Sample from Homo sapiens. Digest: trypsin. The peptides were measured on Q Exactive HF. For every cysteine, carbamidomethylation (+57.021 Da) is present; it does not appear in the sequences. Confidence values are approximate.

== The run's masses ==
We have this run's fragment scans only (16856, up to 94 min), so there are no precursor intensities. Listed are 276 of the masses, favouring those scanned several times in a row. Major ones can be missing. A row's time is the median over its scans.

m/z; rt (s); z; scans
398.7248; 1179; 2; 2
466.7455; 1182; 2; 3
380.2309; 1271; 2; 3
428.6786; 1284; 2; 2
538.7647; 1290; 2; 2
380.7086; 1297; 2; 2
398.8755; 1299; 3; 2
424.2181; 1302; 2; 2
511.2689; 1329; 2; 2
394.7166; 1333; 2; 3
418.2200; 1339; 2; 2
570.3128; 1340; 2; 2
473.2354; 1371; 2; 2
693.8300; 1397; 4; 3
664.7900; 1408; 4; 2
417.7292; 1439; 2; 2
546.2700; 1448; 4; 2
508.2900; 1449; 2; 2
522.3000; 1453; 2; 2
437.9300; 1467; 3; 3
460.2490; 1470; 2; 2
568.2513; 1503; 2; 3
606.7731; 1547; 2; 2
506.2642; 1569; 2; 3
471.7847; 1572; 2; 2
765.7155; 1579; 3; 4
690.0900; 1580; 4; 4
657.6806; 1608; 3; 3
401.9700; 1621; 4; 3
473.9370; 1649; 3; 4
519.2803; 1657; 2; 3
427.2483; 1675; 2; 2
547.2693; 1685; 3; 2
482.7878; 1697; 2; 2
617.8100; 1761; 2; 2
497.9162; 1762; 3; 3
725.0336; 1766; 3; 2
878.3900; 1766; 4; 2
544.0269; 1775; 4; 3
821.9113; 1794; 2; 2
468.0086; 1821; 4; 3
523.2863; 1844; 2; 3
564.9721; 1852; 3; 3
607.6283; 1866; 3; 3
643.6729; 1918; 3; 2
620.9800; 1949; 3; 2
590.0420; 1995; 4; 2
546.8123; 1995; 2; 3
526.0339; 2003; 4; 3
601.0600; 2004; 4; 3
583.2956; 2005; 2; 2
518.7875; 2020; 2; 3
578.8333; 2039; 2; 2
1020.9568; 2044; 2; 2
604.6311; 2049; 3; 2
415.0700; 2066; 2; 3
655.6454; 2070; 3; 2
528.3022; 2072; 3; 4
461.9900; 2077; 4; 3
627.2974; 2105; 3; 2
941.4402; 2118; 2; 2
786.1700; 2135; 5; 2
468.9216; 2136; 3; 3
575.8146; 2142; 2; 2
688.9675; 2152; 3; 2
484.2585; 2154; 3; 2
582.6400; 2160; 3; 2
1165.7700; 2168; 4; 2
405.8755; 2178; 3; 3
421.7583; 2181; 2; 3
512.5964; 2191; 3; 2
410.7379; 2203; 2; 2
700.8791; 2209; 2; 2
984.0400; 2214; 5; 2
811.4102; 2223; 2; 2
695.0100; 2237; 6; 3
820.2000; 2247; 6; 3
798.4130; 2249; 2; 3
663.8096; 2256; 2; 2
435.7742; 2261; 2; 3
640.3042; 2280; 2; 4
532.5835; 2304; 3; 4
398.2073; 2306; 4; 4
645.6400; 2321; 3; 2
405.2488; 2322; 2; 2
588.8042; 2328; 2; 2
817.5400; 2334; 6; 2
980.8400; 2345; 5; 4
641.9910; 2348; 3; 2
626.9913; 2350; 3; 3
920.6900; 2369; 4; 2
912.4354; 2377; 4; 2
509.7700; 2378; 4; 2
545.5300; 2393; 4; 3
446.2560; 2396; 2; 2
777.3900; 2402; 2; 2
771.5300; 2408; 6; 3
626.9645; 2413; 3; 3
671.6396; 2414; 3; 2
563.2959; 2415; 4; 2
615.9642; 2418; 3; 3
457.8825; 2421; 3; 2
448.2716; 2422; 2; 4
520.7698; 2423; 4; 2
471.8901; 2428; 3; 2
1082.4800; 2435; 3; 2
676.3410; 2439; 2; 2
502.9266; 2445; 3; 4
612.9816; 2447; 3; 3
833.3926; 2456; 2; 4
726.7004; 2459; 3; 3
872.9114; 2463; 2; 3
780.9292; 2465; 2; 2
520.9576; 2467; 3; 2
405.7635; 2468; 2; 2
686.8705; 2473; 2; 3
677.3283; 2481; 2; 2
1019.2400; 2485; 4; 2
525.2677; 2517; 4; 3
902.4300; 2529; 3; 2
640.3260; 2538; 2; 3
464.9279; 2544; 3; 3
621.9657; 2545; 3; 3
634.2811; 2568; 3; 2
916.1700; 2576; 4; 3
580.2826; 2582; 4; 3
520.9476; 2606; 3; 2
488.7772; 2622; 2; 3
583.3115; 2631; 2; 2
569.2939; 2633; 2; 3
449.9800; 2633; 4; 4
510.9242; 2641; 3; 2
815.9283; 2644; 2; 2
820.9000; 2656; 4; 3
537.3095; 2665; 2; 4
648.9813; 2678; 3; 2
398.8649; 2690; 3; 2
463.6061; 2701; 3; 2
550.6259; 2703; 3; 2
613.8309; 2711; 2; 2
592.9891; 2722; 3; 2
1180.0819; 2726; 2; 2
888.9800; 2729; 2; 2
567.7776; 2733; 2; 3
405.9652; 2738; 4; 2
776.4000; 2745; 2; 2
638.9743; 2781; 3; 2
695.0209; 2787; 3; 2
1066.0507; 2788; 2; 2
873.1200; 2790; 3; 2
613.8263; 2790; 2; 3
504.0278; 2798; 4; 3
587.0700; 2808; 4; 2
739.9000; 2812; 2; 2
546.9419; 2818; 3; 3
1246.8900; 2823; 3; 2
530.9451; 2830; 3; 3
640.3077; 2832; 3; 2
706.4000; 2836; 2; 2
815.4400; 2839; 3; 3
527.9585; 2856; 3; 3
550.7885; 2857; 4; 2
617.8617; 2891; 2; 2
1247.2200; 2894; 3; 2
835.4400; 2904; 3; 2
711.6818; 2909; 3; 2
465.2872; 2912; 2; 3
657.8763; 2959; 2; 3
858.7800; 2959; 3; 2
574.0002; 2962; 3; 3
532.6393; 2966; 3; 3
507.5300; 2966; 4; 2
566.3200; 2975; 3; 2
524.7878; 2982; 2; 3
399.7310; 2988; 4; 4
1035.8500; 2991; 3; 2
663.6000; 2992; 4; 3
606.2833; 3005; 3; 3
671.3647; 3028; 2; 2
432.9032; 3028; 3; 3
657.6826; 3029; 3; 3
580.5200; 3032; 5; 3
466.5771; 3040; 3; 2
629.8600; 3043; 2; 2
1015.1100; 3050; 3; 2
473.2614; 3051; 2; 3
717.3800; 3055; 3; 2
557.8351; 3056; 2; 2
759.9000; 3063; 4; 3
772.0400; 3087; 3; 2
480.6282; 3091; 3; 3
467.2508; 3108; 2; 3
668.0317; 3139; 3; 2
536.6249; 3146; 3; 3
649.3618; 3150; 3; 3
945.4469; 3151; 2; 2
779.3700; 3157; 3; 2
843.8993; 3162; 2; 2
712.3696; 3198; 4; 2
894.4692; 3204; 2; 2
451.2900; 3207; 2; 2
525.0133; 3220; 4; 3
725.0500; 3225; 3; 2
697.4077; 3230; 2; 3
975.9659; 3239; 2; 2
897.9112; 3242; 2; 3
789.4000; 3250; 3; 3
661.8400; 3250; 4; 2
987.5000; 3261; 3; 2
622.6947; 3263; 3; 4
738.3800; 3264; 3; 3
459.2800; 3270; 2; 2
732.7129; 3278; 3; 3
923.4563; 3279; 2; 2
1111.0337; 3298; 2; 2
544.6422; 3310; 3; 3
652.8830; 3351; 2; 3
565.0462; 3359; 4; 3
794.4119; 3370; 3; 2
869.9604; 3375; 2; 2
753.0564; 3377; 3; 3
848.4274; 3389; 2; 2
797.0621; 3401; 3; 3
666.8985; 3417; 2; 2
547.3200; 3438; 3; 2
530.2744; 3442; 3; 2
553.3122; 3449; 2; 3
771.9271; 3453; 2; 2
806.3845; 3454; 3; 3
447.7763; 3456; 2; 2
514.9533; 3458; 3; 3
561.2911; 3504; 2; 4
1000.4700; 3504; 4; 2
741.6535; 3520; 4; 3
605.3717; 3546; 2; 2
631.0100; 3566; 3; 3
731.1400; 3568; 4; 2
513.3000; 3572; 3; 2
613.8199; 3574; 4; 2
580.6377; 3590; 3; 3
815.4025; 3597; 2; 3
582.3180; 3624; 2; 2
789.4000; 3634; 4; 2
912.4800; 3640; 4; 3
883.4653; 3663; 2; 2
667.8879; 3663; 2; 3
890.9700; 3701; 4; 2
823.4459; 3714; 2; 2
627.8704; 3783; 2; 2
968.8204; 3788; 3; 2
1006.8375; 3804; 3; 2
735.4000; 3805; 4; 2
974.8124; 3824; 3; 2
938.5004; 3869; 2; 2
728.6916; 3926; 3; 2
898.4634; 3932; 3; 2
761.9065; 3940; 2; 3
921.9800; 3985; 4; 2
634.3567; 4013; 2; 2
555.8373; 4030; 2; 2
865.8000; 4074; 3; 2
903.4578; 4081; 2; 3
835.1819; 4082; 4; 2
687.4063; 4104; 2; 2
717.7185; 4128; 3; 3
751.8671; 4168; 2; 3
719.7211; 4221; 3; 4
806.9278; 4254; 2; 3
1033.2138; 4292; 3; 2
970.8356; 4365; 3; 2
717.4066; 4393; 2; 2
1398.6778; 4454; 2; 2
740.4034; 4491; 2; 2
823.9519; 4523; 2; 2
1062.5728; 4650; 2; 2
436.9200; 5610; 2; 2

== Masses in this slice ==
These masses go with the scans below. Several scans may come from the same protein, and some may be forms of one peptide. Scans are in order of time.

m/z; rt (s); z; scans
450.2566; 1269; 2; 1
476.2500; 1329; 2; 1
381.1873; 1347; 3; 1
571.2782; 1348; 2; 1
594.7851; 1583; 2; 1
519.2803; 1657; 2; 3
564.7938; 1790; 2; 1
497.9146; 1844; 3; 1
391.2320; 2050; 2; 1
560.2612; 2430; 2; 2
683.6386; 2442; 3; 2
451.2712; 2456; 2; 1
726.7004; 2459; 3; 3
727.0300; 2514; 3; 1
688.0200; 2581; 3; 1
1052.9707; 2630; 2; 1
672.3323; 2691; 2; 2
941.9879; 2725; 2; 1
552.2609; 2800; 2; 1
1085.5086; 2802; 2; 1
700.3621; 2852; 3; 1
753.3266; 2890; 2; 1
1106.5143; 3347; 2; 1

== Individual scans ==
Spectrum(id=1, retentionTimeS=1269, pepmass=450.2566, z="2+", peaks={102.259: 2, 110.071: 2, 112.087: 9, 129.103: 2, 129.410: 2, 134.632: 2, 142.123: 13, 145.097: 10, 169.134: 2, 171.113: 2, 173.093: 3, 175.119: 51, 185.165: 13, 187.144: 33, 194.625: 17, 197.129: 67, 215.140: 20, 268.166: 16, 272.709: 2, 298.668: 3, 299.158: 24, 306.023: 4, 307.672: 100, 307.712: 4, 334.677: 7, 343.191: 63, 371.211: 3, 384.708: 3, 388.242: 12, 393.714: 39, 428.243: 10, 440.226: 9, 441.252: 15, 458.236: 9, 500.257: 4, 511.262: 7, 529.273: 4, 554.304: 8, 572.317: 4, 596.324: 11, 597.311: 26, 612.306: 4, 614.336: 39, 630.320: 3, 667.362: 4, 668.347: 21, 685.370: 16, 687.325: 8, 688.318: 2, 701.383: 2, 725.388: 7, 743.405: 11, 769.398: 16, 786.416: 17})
Peak assignments: 175.119 [y1]; 388.242 [y3]; 614.336 [y5]; 307.672 [y5 2+]; 685.370 [y6]; 343.191 [y6 2+]; 786.416 [y7]; 393.714 [y7 2+]; 215.140 [b2]; 725.388 [b7]; 371.211 [y3-NH3]; 500.257 [y4-NH3]; 596.324 [y5-H2O]; 597.311 [y5-NH3]; 298.668 [y5-H2O 2+]; 299.158 [y5-NH3 2+]; 667.362 [y6-H2O]; 668.347 [y6-NH3]; 334.677 [y6-NH3 2+]; 769.398 [y7-NH3]; 384.708 [y7-H2O 2+]; 197.129 [b2-H2O]; 268.166 [b3-H2O]; 187.144 [a2]; 441.252 [p-H2O 2+]; 145.097 [TA-CO internal]; 173.093 [TA internal]; 440.226 [PEGR internal]; 112.087 [Imm-R-NH3]
Call: ITAPEGRR (high, 98%)

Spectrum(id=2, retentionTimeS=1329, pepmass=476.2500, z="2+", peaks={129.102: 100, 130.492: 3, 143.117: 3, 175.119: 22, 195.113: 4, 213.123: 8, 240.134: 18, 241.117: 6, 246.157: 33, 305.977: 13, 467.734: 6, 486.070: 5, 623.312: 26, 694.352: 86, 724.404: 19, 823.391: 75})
Peak assignments: 175.119 [y1]; 246.157 [y2]; 623.312 [y5]; 694.352 [y6]; 823.391 [y7]; 240.134 [b2-H2O]; 241.117 [b2-NH3]; 467.734 [p-NH3 2+]
Call: KEAFTEAR (high, 99%)

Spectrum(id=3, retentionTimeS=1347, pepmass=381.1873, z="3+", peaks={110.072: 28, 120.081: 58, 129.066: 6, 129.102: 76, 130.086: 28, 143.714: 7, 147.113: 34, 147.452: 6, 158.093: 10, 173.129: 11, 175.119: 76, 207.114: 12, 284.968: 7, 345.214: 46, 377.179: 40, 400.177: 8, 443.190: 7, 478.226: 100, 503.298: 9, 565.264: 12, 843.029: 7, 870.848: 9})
Peak assignments: 175.119 [y1]; 377.179 [y3]; 478.226 [b4]; 565.264 [b5]; 158.093 [y1-NH3]; 120.081 [Imm-F]
Call: FKSDSVTSDR (fairly high, 90%)

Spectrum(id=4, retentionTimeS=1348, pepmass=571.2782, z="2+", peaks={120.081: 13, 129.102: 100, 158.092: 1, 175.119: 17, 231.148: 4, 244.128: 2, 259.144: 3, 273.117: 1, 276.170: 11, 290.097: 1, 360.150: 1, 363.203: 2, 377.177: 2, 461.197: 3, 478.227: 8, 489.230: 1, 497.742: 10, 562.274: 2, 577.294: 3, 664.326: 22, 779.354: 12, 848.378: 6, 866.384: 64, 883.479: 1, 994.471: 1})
The same neutral mass as scan 3, in a different charge state and at about the same time. Shared peaks include that scan's b4, y1 and y3.
Peak assignments: 175.119 [y1]; 377.177 [y3]; 577.294 [y5]; 779.354 [y7]; 866.384 [y8]; 994.471 [y9]; 497.742 [y9 2+]; 276.170 [b2]; 363.203 [b3]; 478.227 [b4]; 664.326 [b6]; 158.092 [y1-NH3]; 273.117 [y2-NH3]; 360.150 [y3-NH3]; 848.378 [y8-H2O]; 489.230 [y9-NH3 2+]; 259.144 [b2-NH3]; 461.197 [b4-NH3]; 562.274 [p-H2O 2+]; 290.097 [SDS internal]; 120.081 [Imm-F]
Call: FKSDSVTSDR (high, 99%)

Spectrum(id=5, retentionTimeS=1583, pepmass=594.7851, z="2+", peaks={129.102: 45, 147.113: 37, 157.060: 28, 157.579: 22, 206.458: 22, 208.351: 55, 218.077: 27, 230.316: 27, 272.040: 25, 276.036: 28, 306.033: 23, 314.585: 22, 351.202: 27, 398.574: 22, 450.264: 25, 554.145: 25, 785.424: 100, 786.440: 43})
Peak assignments: 147.113 [y1]; 351.202 [y3]; 450.264 [y4]; 785.424 [y7]; 129.102 [y1-H2O]
Call: SDNSPTHVGFK (fairly high, 90%)

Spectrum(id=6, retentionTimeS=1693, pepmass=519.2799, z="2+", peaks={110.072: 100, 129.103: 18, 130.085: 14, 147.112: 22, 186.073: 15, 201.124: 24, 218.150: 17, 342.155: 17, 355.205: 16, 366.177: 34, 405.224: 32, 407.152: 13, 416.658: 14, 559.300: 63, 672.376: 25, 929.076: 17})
Peak assignments: 147.112 [y1]; 218.150 [y2]; 355.205 [y3]; 559.300 [y5]; 672.376 [y6]; 405.224 [y7 2+]; 366.177 [b3]; 129.103 [y1-H2O]; 130.085 [y1-NH3]; 201.124 [a2]; 342.155 [GFH internal]; 110.072 [Imm-H]
Call: VEHIGFHAK (high, 99%)

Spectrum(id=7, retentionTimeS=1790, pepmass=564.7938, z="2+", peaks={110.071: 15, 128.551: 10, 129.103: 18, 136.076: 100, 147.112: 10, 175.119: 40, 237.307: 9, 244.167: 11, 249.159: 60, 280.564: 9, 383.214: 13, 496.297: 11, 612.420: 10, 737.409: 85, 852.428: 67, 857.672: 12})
Peak assignments: 175.119 [y1]; 383.214 [y3]; 496.297 [y4]; 737.409 [y7]; 852.428 [y8]; 249.159 [a2]; 110.071 [Imm-H]; 136.076 [Imm-Y]
Call: IYDGPSIHAR (high, 99%)

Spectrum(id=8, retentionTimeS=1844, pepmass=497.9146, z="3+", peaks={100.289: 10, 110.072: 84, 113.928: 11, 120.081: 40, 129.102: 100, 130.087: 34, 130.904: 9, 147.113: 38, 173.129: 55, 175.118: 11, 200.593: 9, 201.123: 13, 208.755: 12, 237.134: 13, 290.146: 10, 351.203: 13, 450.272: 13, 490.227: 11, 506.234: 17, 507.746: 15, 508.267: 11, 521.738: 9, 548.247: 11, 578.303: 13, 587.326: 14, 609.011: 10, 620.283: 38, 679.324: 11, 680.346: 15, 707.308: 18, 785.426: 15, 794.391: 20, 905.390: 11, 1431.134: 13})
Compared with scan 5, the neutral mass is about 303.17 Da heavier. Shared peaks include that scan's y1, y3, y4 and y7.
Peak assignments: 147.113 [y1]; 351.203 [y3]; 450.272 [y4]; 587.326 [y5]; 785.426 [y7]; 506.234 [b4]; 620.283 [b5]; 707.308 [b6]; 521.738 [b9 2+]; 129.102 [y1-H2O]; 130.087 [y1-NH3]; 237.134 [HV internal]; 110.072 [Imm-H]; 120.081 [Imm-F]
Call: FRSDNSPTHVGFK (high, 99%)

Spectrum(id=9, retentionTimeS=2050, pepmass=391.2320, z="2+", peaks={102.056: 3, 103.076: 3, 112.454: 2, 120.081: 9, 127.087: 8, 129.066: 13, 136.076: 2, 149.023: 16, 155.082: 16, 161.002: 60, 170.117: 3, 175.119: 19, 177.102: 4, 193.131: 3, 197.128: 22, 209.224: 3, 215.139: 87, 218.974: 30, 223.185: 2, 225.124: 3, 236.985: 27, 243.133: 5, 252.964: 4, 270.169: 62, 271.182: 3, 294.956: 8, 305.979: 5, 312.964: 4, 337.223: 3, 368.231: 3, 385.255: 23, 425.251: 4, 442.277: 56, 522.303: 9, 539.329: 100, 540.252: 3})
Peak assignments: 175.119 [y1]; 385.255 [y3]; 442.277 [y4]; 539.329 [y5]; 270.169 [y5 2+]; 243.133 [b2]; 368.231 [y3-NH3]; 425.251 [y4-NH3]; 522.303 [y5-NH3]; 225.124 [b2-H2O]; 102.056 [a1]; 215.139 [a2]; 127.087 [PG-CO internal]; 155.082 [PG internal]
Call: EIPGPIR (high, 98%)

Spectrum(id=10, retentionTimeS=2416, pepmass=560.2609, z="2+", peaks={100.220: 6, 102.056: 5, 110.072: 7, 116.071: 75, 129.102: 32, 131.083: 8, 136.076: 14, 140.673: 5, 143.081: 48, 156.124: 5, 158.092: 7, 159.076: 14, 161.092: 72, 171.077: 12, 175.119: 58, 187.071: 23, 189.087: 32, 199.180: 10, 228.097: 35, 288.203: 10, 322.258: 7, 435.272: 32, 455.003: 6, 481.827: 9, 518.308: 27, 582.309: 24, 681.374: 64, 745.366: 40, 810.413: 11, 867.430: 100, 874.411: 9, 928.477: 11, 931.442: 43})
Peak assignments: 175.119 [y1]; 288.203 [y2]; 435.272 [y3]; 582.309 [y4]; 745.366 [y5]; 874.411 [y6]; 931.442 [y7]; 189.087 [b2]; 158.092 [y1-NH3]; 518.308 [y4-CH4SO]; 681.374 [y5-CH4SO]; 810.413 [y6-CH4SO]; 171.077 [b2-H2O]; 228.097 [b3-H2O]; 161.092 [a2]; 131.083 [TG-CO internal]; 159.076 [TG internal]; 187.071 [GE internal]; 102.056 [Imm-E]; 136.076 [Imm-Y]
Call: STGEYM[Oxidation]FIR (high, 99%)

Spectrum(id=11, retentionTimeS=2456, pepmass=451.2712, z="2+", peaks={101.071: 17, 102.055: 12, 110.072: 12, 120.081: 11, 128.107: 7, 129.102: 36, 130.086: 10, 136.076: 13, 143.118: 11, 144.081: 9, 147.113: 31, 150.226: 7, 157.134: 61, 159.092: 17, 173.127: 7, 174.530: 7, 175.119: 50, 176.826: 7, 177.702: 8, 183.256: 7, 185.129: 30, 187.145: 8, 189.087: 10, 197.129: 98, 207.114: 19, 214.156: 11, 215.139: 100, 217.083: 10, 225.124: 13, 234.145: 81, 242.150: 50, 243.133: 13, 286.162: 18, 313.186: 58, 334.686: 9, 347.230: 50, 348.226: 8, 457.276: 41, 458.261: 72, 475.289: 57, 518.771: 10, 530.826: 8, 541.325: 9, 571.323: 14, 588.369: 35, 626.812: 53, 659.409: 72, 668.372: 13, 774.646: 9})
Peak assignments: 147.113 [y1]; 234.145 [y2]; 347.230 [y3]; 475.289 [y4]; 588.369 [y5]; 659.409 [y6]; 243.133 [b2]; 129.102 [y1-H2O]; 130.086 [y1-NH3]; 457.276 [y4-H2O]; 458.261 [y4-NH3]; 225.124 [b2-H2O]; 102.055 [a1]; 215.139 [a2]; 157.134 [LA-CO internal]; 185.129 [LA internal]; 214.156 [IQ-CO internal]; 242.150 [IQ internal]; 313.186 [AIQ internal]; 101.071 [Imm-Q]
Call: ELAIQISK (high, 99%)

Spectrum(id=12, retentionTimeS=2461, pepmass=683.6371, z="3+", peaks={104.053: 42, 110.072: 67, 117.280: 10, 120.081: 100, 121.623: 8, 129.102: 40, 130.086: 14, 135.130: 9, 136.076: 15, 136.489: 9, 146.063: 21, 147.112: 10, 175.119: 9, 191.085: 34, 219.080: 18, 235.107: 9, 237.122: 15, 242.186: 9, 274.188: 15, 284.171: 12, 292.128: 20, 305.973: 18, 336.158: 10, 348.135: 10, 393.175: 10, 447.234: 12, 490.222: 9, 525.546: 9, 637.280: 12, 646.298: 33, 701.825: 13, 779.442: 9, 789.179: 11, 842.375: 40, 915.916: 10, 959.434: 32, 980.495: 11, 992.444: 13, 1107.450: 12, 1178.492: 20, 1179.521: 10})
Peak assignments: 147.112 [y1]; 284.171 [y2]; 447.234 [y3]; 992.444 [y7]; 1107.450 [y8]; 1178.492 [y9]; 646.298 [y10 2+]; 842.375 [y13 2+]; 915.916 [y14 2+]; 959.434 [y15 2+]; 219.080 [b2]; 129.102 [y1-H2O]; 130.086 [y1-NH3]; 637.280 [y10-H2O 2+]; 701.825 [y11-NH3 2+]; 348.135 [b3-H2O]; 191.085 [a2]; 235.107 [SF internal]; 292.128 [YQ internal]; 393.175 [TYQ internal]; 104.053 [Imm-M]; 110.072 [Imm-H]; 120.081 [Imm-F]; 136.076 [Imm-Y]
Call: MSFTYQIADCNRDYHK (high, 99%)

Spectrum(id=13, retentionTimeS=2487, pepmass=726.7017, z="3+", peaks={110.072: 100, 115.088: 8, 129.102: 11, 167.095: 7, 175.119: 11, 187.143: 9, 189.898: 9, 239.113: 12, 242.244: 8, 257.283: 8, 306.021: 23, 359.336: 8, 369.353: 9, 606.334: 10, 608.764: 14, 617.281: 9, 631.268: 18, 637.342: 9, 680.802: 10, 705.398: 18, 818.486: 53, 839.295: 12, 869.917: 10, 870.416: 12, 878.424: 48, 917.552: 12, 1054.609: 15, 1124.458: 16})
Peak assignments: 175.119 [y1]; 606.334 [y5]; 705.398 [y6]; 818.486 [y7]; 917.552 [y8]; 1054.609 [y9]; 878.424 [y15 2+]; 1124.458 [b10]; 631.268 [b11 2+]; 680.802 [b12 2+]; 869.917 [y15-NH3 2+]; 239.113 [TH internal]; 110.072 [Imm-H]; 870.416 [y15-NH3 2+ M+1]
Call: LATHPSCNNEHVIVFNGIR (fairly high, 90%)

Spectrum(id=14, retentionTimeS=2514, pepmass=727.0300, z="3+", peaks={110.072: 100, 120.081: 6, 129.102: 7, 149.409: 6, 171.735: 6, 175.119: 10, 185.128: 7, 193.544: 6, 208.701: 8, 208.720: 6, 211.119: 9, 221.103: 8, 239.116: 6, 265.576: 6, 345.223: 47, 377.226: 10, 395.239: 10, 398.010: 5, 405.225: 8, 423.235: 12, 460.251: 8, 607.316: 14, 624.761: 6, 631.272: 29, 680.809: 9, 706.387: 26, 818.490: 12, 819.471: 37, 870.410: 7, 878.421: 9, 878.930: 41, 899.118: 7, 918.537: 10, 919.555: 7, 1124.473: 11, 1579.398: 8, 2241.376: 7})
Relative to scan 13, this peptide measures about 0.98 Da heavier. Shared peaks include that scan's b10, b11 2+, b12 2+ and y1. Shifted by that mass, divided by the ion's charge: scan 13's y6 to 706.387, y7 to 819.471, y8 to 918.537, y15 2+ to 878.930.
Peak assignments: 175.119 [y1]; 345.223 [y3]; 460.251 [y4]; 706.387 [y6]; 819.471 [y7]; 918.537 [y8]; 878.930 [y15 2+]; 185.128 [b2]; 423.235 [b4]; 607.316 [b6]; 1124.473 [b10]; 631.272 [b11 2+]; 680.809 [b12 2+]; 870.410 [y15-NH3 2+]; 405.225 [b4-H2O]; 395.239 [a4]; 211.119 [TH-CO internal]; 221.103 [TH-H2O internal]; 239.116 [TH internal]; 110.072 [Imm-H]; 120.081 [Imm-F]
Call: LATHPSCNNEHVIVFN[Deamidated]GIR (high, 99%)

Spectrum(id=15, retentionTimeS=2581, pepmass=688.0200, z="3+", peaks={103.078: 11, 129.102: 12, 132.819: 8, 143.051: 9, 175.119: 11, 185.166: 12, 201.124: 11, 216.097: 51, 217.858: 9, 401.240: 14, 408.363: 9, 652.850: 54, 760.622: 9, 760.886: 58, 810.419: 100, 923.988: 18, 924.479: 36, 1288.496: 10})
Peak assignments: 175.119 [y1]; 652.850 [y12 2+]; 760.886 [y14 2+]; 810.419 [y15 2+]; 923.988 [y17 2+]; 216.097 [b2]; 201.124 [VT internal]
Call: SQNIVTDSSSLSAEAIRQR (fairly high, 90%)

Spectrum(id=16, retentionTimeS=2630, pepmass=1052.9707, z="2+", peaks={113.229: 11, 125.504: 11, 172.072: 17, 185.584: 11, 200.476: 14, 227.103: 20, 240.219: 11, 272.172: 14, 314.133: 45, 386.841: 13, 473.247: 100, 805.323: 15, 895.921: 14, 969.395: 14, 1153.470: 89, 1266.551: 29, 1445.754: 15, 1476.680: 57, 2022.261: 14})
Peak assignments: 272.172 [y2]; 473.247 [y4]; 805.323 [y7]; 1153.470 [y10]; 1266.551 [y11]; 1476.680 [y13]; 172.072 [b2]; 227.103 [PE internal]; 314.133 [SPE internal]
Call: NGGSPESPIIGQYCGN[Deamidated]SNPR (fairly high, 85%)

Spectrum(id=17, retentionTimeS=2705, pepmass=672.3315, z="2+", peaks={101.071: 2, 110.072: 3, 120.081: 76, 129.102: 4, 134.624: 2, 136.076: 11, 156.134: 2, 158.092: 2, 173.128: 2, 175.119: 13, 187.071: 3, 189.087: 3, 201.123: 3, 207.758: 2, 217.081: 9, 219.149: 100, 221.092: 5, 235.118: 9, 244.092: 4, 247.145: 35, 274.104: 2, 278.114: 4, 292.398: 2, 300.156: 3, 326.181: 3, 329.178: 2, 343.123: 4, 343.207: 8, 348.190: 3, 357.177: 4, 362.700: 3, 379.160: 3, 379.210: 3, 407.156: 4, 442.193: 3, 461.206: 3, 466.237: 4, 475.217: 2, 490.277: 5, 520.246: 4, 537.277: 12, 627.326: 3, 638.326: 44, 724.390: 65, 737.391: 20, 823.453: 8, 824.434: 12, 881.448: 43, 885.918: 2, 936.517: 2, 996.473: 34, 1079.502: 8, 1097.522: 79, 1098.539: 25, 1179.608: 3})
Peak assignments: 175.119 [y1]; 379.210 [y3]; 466.237 [y4]; 537.277 [y5]; 638.326 [y6]; 737.391 [y7]; 824.434 [y8]; 881.448 [y9]; 996.473 [y10]; 1097.522 [y11]; 247.145 [b2]; 348.190 [b3]; 520.246 [b5]; 158.092 [y1-NH3]; 1079.502 [y11-H2O]; 219.149 [a2]; 173.128 [VT-CO internal]; 189.087 [TD-CO internal]; 201.123 [VT internal]; 217.081 [TD internal]; 274.104 [TDG internal]; 120.081 [Imm-F]
Call: FVTDGSVTASGFR (high, 99%)

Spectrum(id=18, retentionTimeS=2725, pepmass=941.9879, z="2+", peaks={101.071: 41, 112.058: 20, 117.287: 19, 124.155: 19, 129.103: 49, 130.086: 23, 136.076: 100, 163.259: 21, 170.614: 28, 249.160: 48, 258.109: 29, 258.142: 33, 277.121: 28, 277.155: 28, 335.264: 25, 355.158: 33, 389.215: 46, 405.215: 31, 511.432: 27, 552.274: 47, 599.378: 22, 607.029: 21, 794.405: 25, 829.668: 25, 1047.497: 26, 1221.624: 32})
Peak assignments: 389.215 [y3]; 552.274 [y4]; 794.405 [y6]; 1221.624 [y10]; 277.155 [b2]; 405.215 [b3]; 129.103 [y1-H2O]; 130.086 [y1-NH3]; 258.142 [y2-NH3]; 249.160 [a2]; 258.109 [QE internal]; 101.071 [Imm-Q]; 136.076 [Imm-Y]
Call: LYQEKDALQEIYNQK (fairly high, 90%)

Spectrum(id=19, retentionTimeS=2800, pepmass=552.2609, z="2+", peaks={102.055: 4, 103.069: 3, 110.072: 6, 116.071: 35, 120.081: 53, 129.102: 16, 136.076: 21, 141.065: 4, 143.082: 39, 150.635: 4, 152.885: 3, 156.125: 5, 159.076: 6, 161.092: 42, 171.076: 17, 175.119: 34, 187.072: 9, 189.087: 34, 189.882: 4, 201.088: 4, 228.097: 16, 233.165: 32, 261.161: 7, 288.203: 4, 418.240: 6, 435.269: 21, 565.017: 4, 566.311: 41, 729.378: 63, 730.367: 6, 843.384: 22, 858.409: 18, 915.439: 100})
Compared with scan 10, this peptide measures about 16.00 Da lighter. The peaks in common include that scan's b2, y1, y2 and y3. Moved by the same mass: scan 10's y4 to 566.311, y5 to 729.378, y6 to 858.409, y7 to 915.439.
Peak assignments: 175.119 [y1]; 288.203 [y2]; 435.269 [y3]; 566.311 [y4]; 729.378 [y5]; 858.409 [y6]; 915.439 [y7]; 189.087 [b2]; 418.240 [y3-NH3]; 171.076 [b2-H2O]; 228.097 [b3-H2O]; 161.092 [a2]; 141.065 [TG-H2O internal]; 159.076 [TG internal]; 187.072 [GE internal]; 233.165 [FI-CO internal]; 261.161 [FI internal]; 102.055 [Imm-E]; 120.081 [Imm-F]; 136.076 [Imm-Y]
Call: STGEYMFIR (high, 99%)

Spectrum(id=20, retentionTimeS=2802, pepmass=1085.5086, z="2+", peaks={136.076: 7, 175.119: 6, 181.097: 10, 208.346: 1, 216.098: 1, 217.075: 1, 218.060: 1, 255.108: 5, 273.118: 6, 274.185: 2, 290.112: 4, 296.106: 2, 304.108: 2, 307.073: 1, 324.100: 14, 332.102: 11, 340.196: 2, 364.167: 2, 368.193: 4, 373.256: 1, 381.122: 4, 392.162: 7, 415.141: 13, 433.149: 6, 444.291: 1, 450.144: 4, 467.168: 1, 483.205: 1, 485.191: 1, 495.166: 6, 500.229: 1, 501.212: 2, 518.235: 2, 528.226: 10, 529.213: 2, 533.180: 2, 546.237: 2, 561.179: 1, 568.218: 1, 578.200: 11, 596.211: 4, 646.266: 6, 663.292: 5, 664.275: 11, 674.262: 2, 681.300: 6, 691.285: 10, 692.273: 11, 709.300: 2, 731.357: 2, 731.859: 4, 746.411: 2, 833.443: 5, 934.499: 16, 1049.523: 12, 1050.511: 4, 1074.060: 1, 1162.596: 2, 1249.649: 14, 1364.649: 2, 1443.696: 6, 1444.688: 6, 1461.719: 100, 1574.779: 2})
Peak assignments: 175.119 [y1]; 274.185 [y2]; 373.256 [y3]; 444.291 [y4]; 746.411 [y7]; 833.443 [y8]; 934.499 [y9]; 1049.523 [y10]; 1162.596 [y11]; 1249.649 [y12]; 1364.649 [y13]; 1461.719 [y14]; 731.357 [y14 2+]; 1574.779 [y15]; 324.100 [b2]; 381.122 [b3]; 495.166 [b4]; 596.211 [b5]; 709.300 [b6]; 1443.696 [y14-H2O]; 1444.688 [y14-NH3]; 578.200 [b5-H2O]; 691.285 [b6-H2O]; 692.273 [b6-NH3]; 296.106 [a2]; 467.168 [a4]; 568.218 [a5]; 681.300 [a6]; 216.098 [NT internal]; 218.060 [CG internal]; 255.108 [GNT-H2O internal]; 273.118 [GNT internal]; 332.102 [CGN internal]; 433.149 [CGNT internal]; 528.226 [PDSID internal]; 136.076 [Imm-Y]
Call: YCGNTIPDSIDTSSNTAVVR (high, 99%)

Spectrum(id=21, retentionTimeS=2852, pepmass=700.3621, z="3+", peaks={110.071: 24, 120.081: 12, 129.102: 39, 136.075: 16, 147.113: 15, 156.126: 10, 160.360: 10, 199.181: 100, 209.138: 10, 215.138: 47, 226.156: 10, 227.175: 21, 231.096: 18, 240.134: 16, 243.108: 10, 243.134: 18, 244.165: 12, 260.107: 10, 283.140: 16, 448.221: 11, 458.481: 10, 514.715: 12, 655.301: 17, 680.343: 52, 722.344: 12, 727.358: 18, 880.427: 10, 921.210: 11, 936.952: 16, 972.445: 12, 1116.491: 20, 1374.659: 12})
Peak assignments: 147.113 [y1]; 722.344 [y6]; 972.445 [y8]; 1116.491 [y10]; 936.952 [y17 2+]; 227.175 [b2]; 129.102 [y1-H2O]; 199.181 [a2]; 120.081 [Imm-F]; 136.075 [Imm-Y]
Call: LIGVTEIEKGSSYGNQEFK (fairly high, 90%)

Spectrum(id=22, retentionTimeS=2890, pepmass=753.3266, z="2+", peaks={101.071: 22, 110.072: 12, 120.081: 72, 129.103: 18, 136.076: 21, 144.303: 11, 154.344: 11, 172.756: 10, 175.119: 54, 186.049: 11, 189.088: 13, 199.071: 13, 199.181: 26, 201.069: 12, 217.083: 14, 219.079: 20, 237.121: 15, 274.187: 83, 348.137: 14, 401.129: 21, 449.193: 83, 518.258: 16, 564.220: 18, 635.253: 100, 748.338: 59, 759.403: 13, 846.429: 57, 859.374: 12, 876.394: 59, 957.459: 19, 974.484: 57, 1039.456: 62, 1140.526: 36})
Relative to scan 12, this peptide measures about 543.25 Da lighter. Shared peaks include that scan's b2. Moved by the same mass: that scan's y7 to 449.193 (y3 here), y9 to 635.253 (y5 here).
Peak assignments: 175.119 [y1]; 449.193 [y3]; 564.220 [y4]; 635.253 [y5]; 748.338 [y6]; 876.394 [y7]; 1039.456 [y8]; 1140.526 [y9]; 219.079 [b2]; 859.374 [y7-NH3]; 201.069 [b2-H2O]; 348.137 [b3-H2O]; 101.071 [Imm-Q]; 120.081 [Imm-F]; 136.076 [Imm-Y]
Call: MSFTYQIADCNR (high, 99%)

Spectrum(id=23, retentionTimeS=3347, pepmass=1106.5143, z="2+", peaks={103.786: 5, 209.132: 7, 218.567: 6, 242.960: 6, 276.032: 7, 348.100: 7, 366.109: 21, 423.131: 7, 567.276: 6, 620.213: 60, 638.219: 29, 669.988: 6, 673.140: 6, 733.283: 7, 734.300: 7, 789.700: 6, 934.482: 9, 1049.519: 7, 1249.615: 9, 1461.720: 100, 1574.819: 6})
Peak assignments: 934.482 [y9]; 1049.519 [y10]; 1249.615 [y12]; 1461.720 [y14]; 1574.819 [y15]; 366.109 [b2]; 423.131 [b3]; 638.219 [b5]; 348.100 [b2-H2O]; 620.213 [b5-H2O]; 733.283 [b6-H2O]
Call: [Acetyl]-YCGNTIPDSIDTSSNTAVVR (low, 40%)

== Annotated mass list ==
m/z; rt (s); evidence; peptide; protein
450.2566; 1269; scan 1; ITAPEGRR; CUBN
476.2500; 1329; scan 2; KEAFTEAR; ITGA1
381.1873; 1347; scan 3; FKSDSVTSDR; CUBN
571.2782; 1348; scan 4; FKSDSVTSDR; CUBN
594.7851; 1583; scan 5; SDNSPTHVGFK; CUBN
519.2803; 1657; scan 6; VEHIGFHAK; CUBN
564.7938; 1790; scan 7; IYDGPSIHAR; CUBN
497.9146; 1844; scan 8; FRSDNSPTHVGFK; CUBN
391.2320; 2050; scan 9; EIPGPIR; CUBN
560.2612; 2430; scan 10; STGEYM[Oxidation]FIR; CUBN
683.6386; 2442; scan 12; MSFTYQIADCNRDYHK; CUBN
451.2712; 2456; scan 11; ELAIQISK; ITGA1
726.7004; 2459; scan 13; LATHPSCNNEHVIVFNGIR; CUBN
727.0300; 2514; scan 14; LATHPSCNNEHVIVFN[Deamidated]GIR; CUBN
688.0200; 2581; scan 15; SQNIVTDSSSLSAEAIRQR; SPTBN1
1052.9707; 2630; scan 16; NGGSPESPIIGQYCGN[Deamidated]SNPR; CUBN
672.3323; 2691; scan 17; FVTDGSVTASGFR; CUBN
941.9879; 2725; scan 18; LYQEKDALQEIYNQK; AGPAT3
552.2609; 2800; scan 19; STGEYMFIR; CUBN
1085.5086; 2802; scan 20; YCGNTIPDSIDTSSNTAVVR; CUBN
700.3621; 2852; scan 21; LIGVTEIEKGSSYGNQEFK; AGPAT3
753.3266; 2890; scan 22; MSFTYQIADCNR; CUBN
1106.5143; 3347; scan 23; [Acetyl]-YCGNTIPDSIDTSSNTAVVR (only a guess); CUBN, if the peptide is right

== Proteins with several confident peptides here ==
- Scans 1, 3, 4, 5, 6, 7, 8, 9, 10, 12, 13, 14, 16, 17, 19, 20 and 22: 14 peptides of Cubilin (CUBN, O60494). These scans cover residues 1912-1921, 2057-2072, 2316-2328, 2410-2442, 2482-2489, 2499-2517, 2675-2683, 2751-2770, 3386-3401 and 3489-3498 of its 3623 residues. Scan 23 may belong here too.
- Scans 2 and 11: 2 peptides of Integrin alpha-1 (ITGA1, P56199). These scans cover residues 259-266 and 1126-1133 of its 1179 residues.
- Scans 18 and 21: 2 peptides of 1-acyl-sn-glycerol-3-phosphate acyltransferase gamma (AGPAT3, Q9NRZ7). These scans cover residues 277-291 and 355-373 of its 376 residues.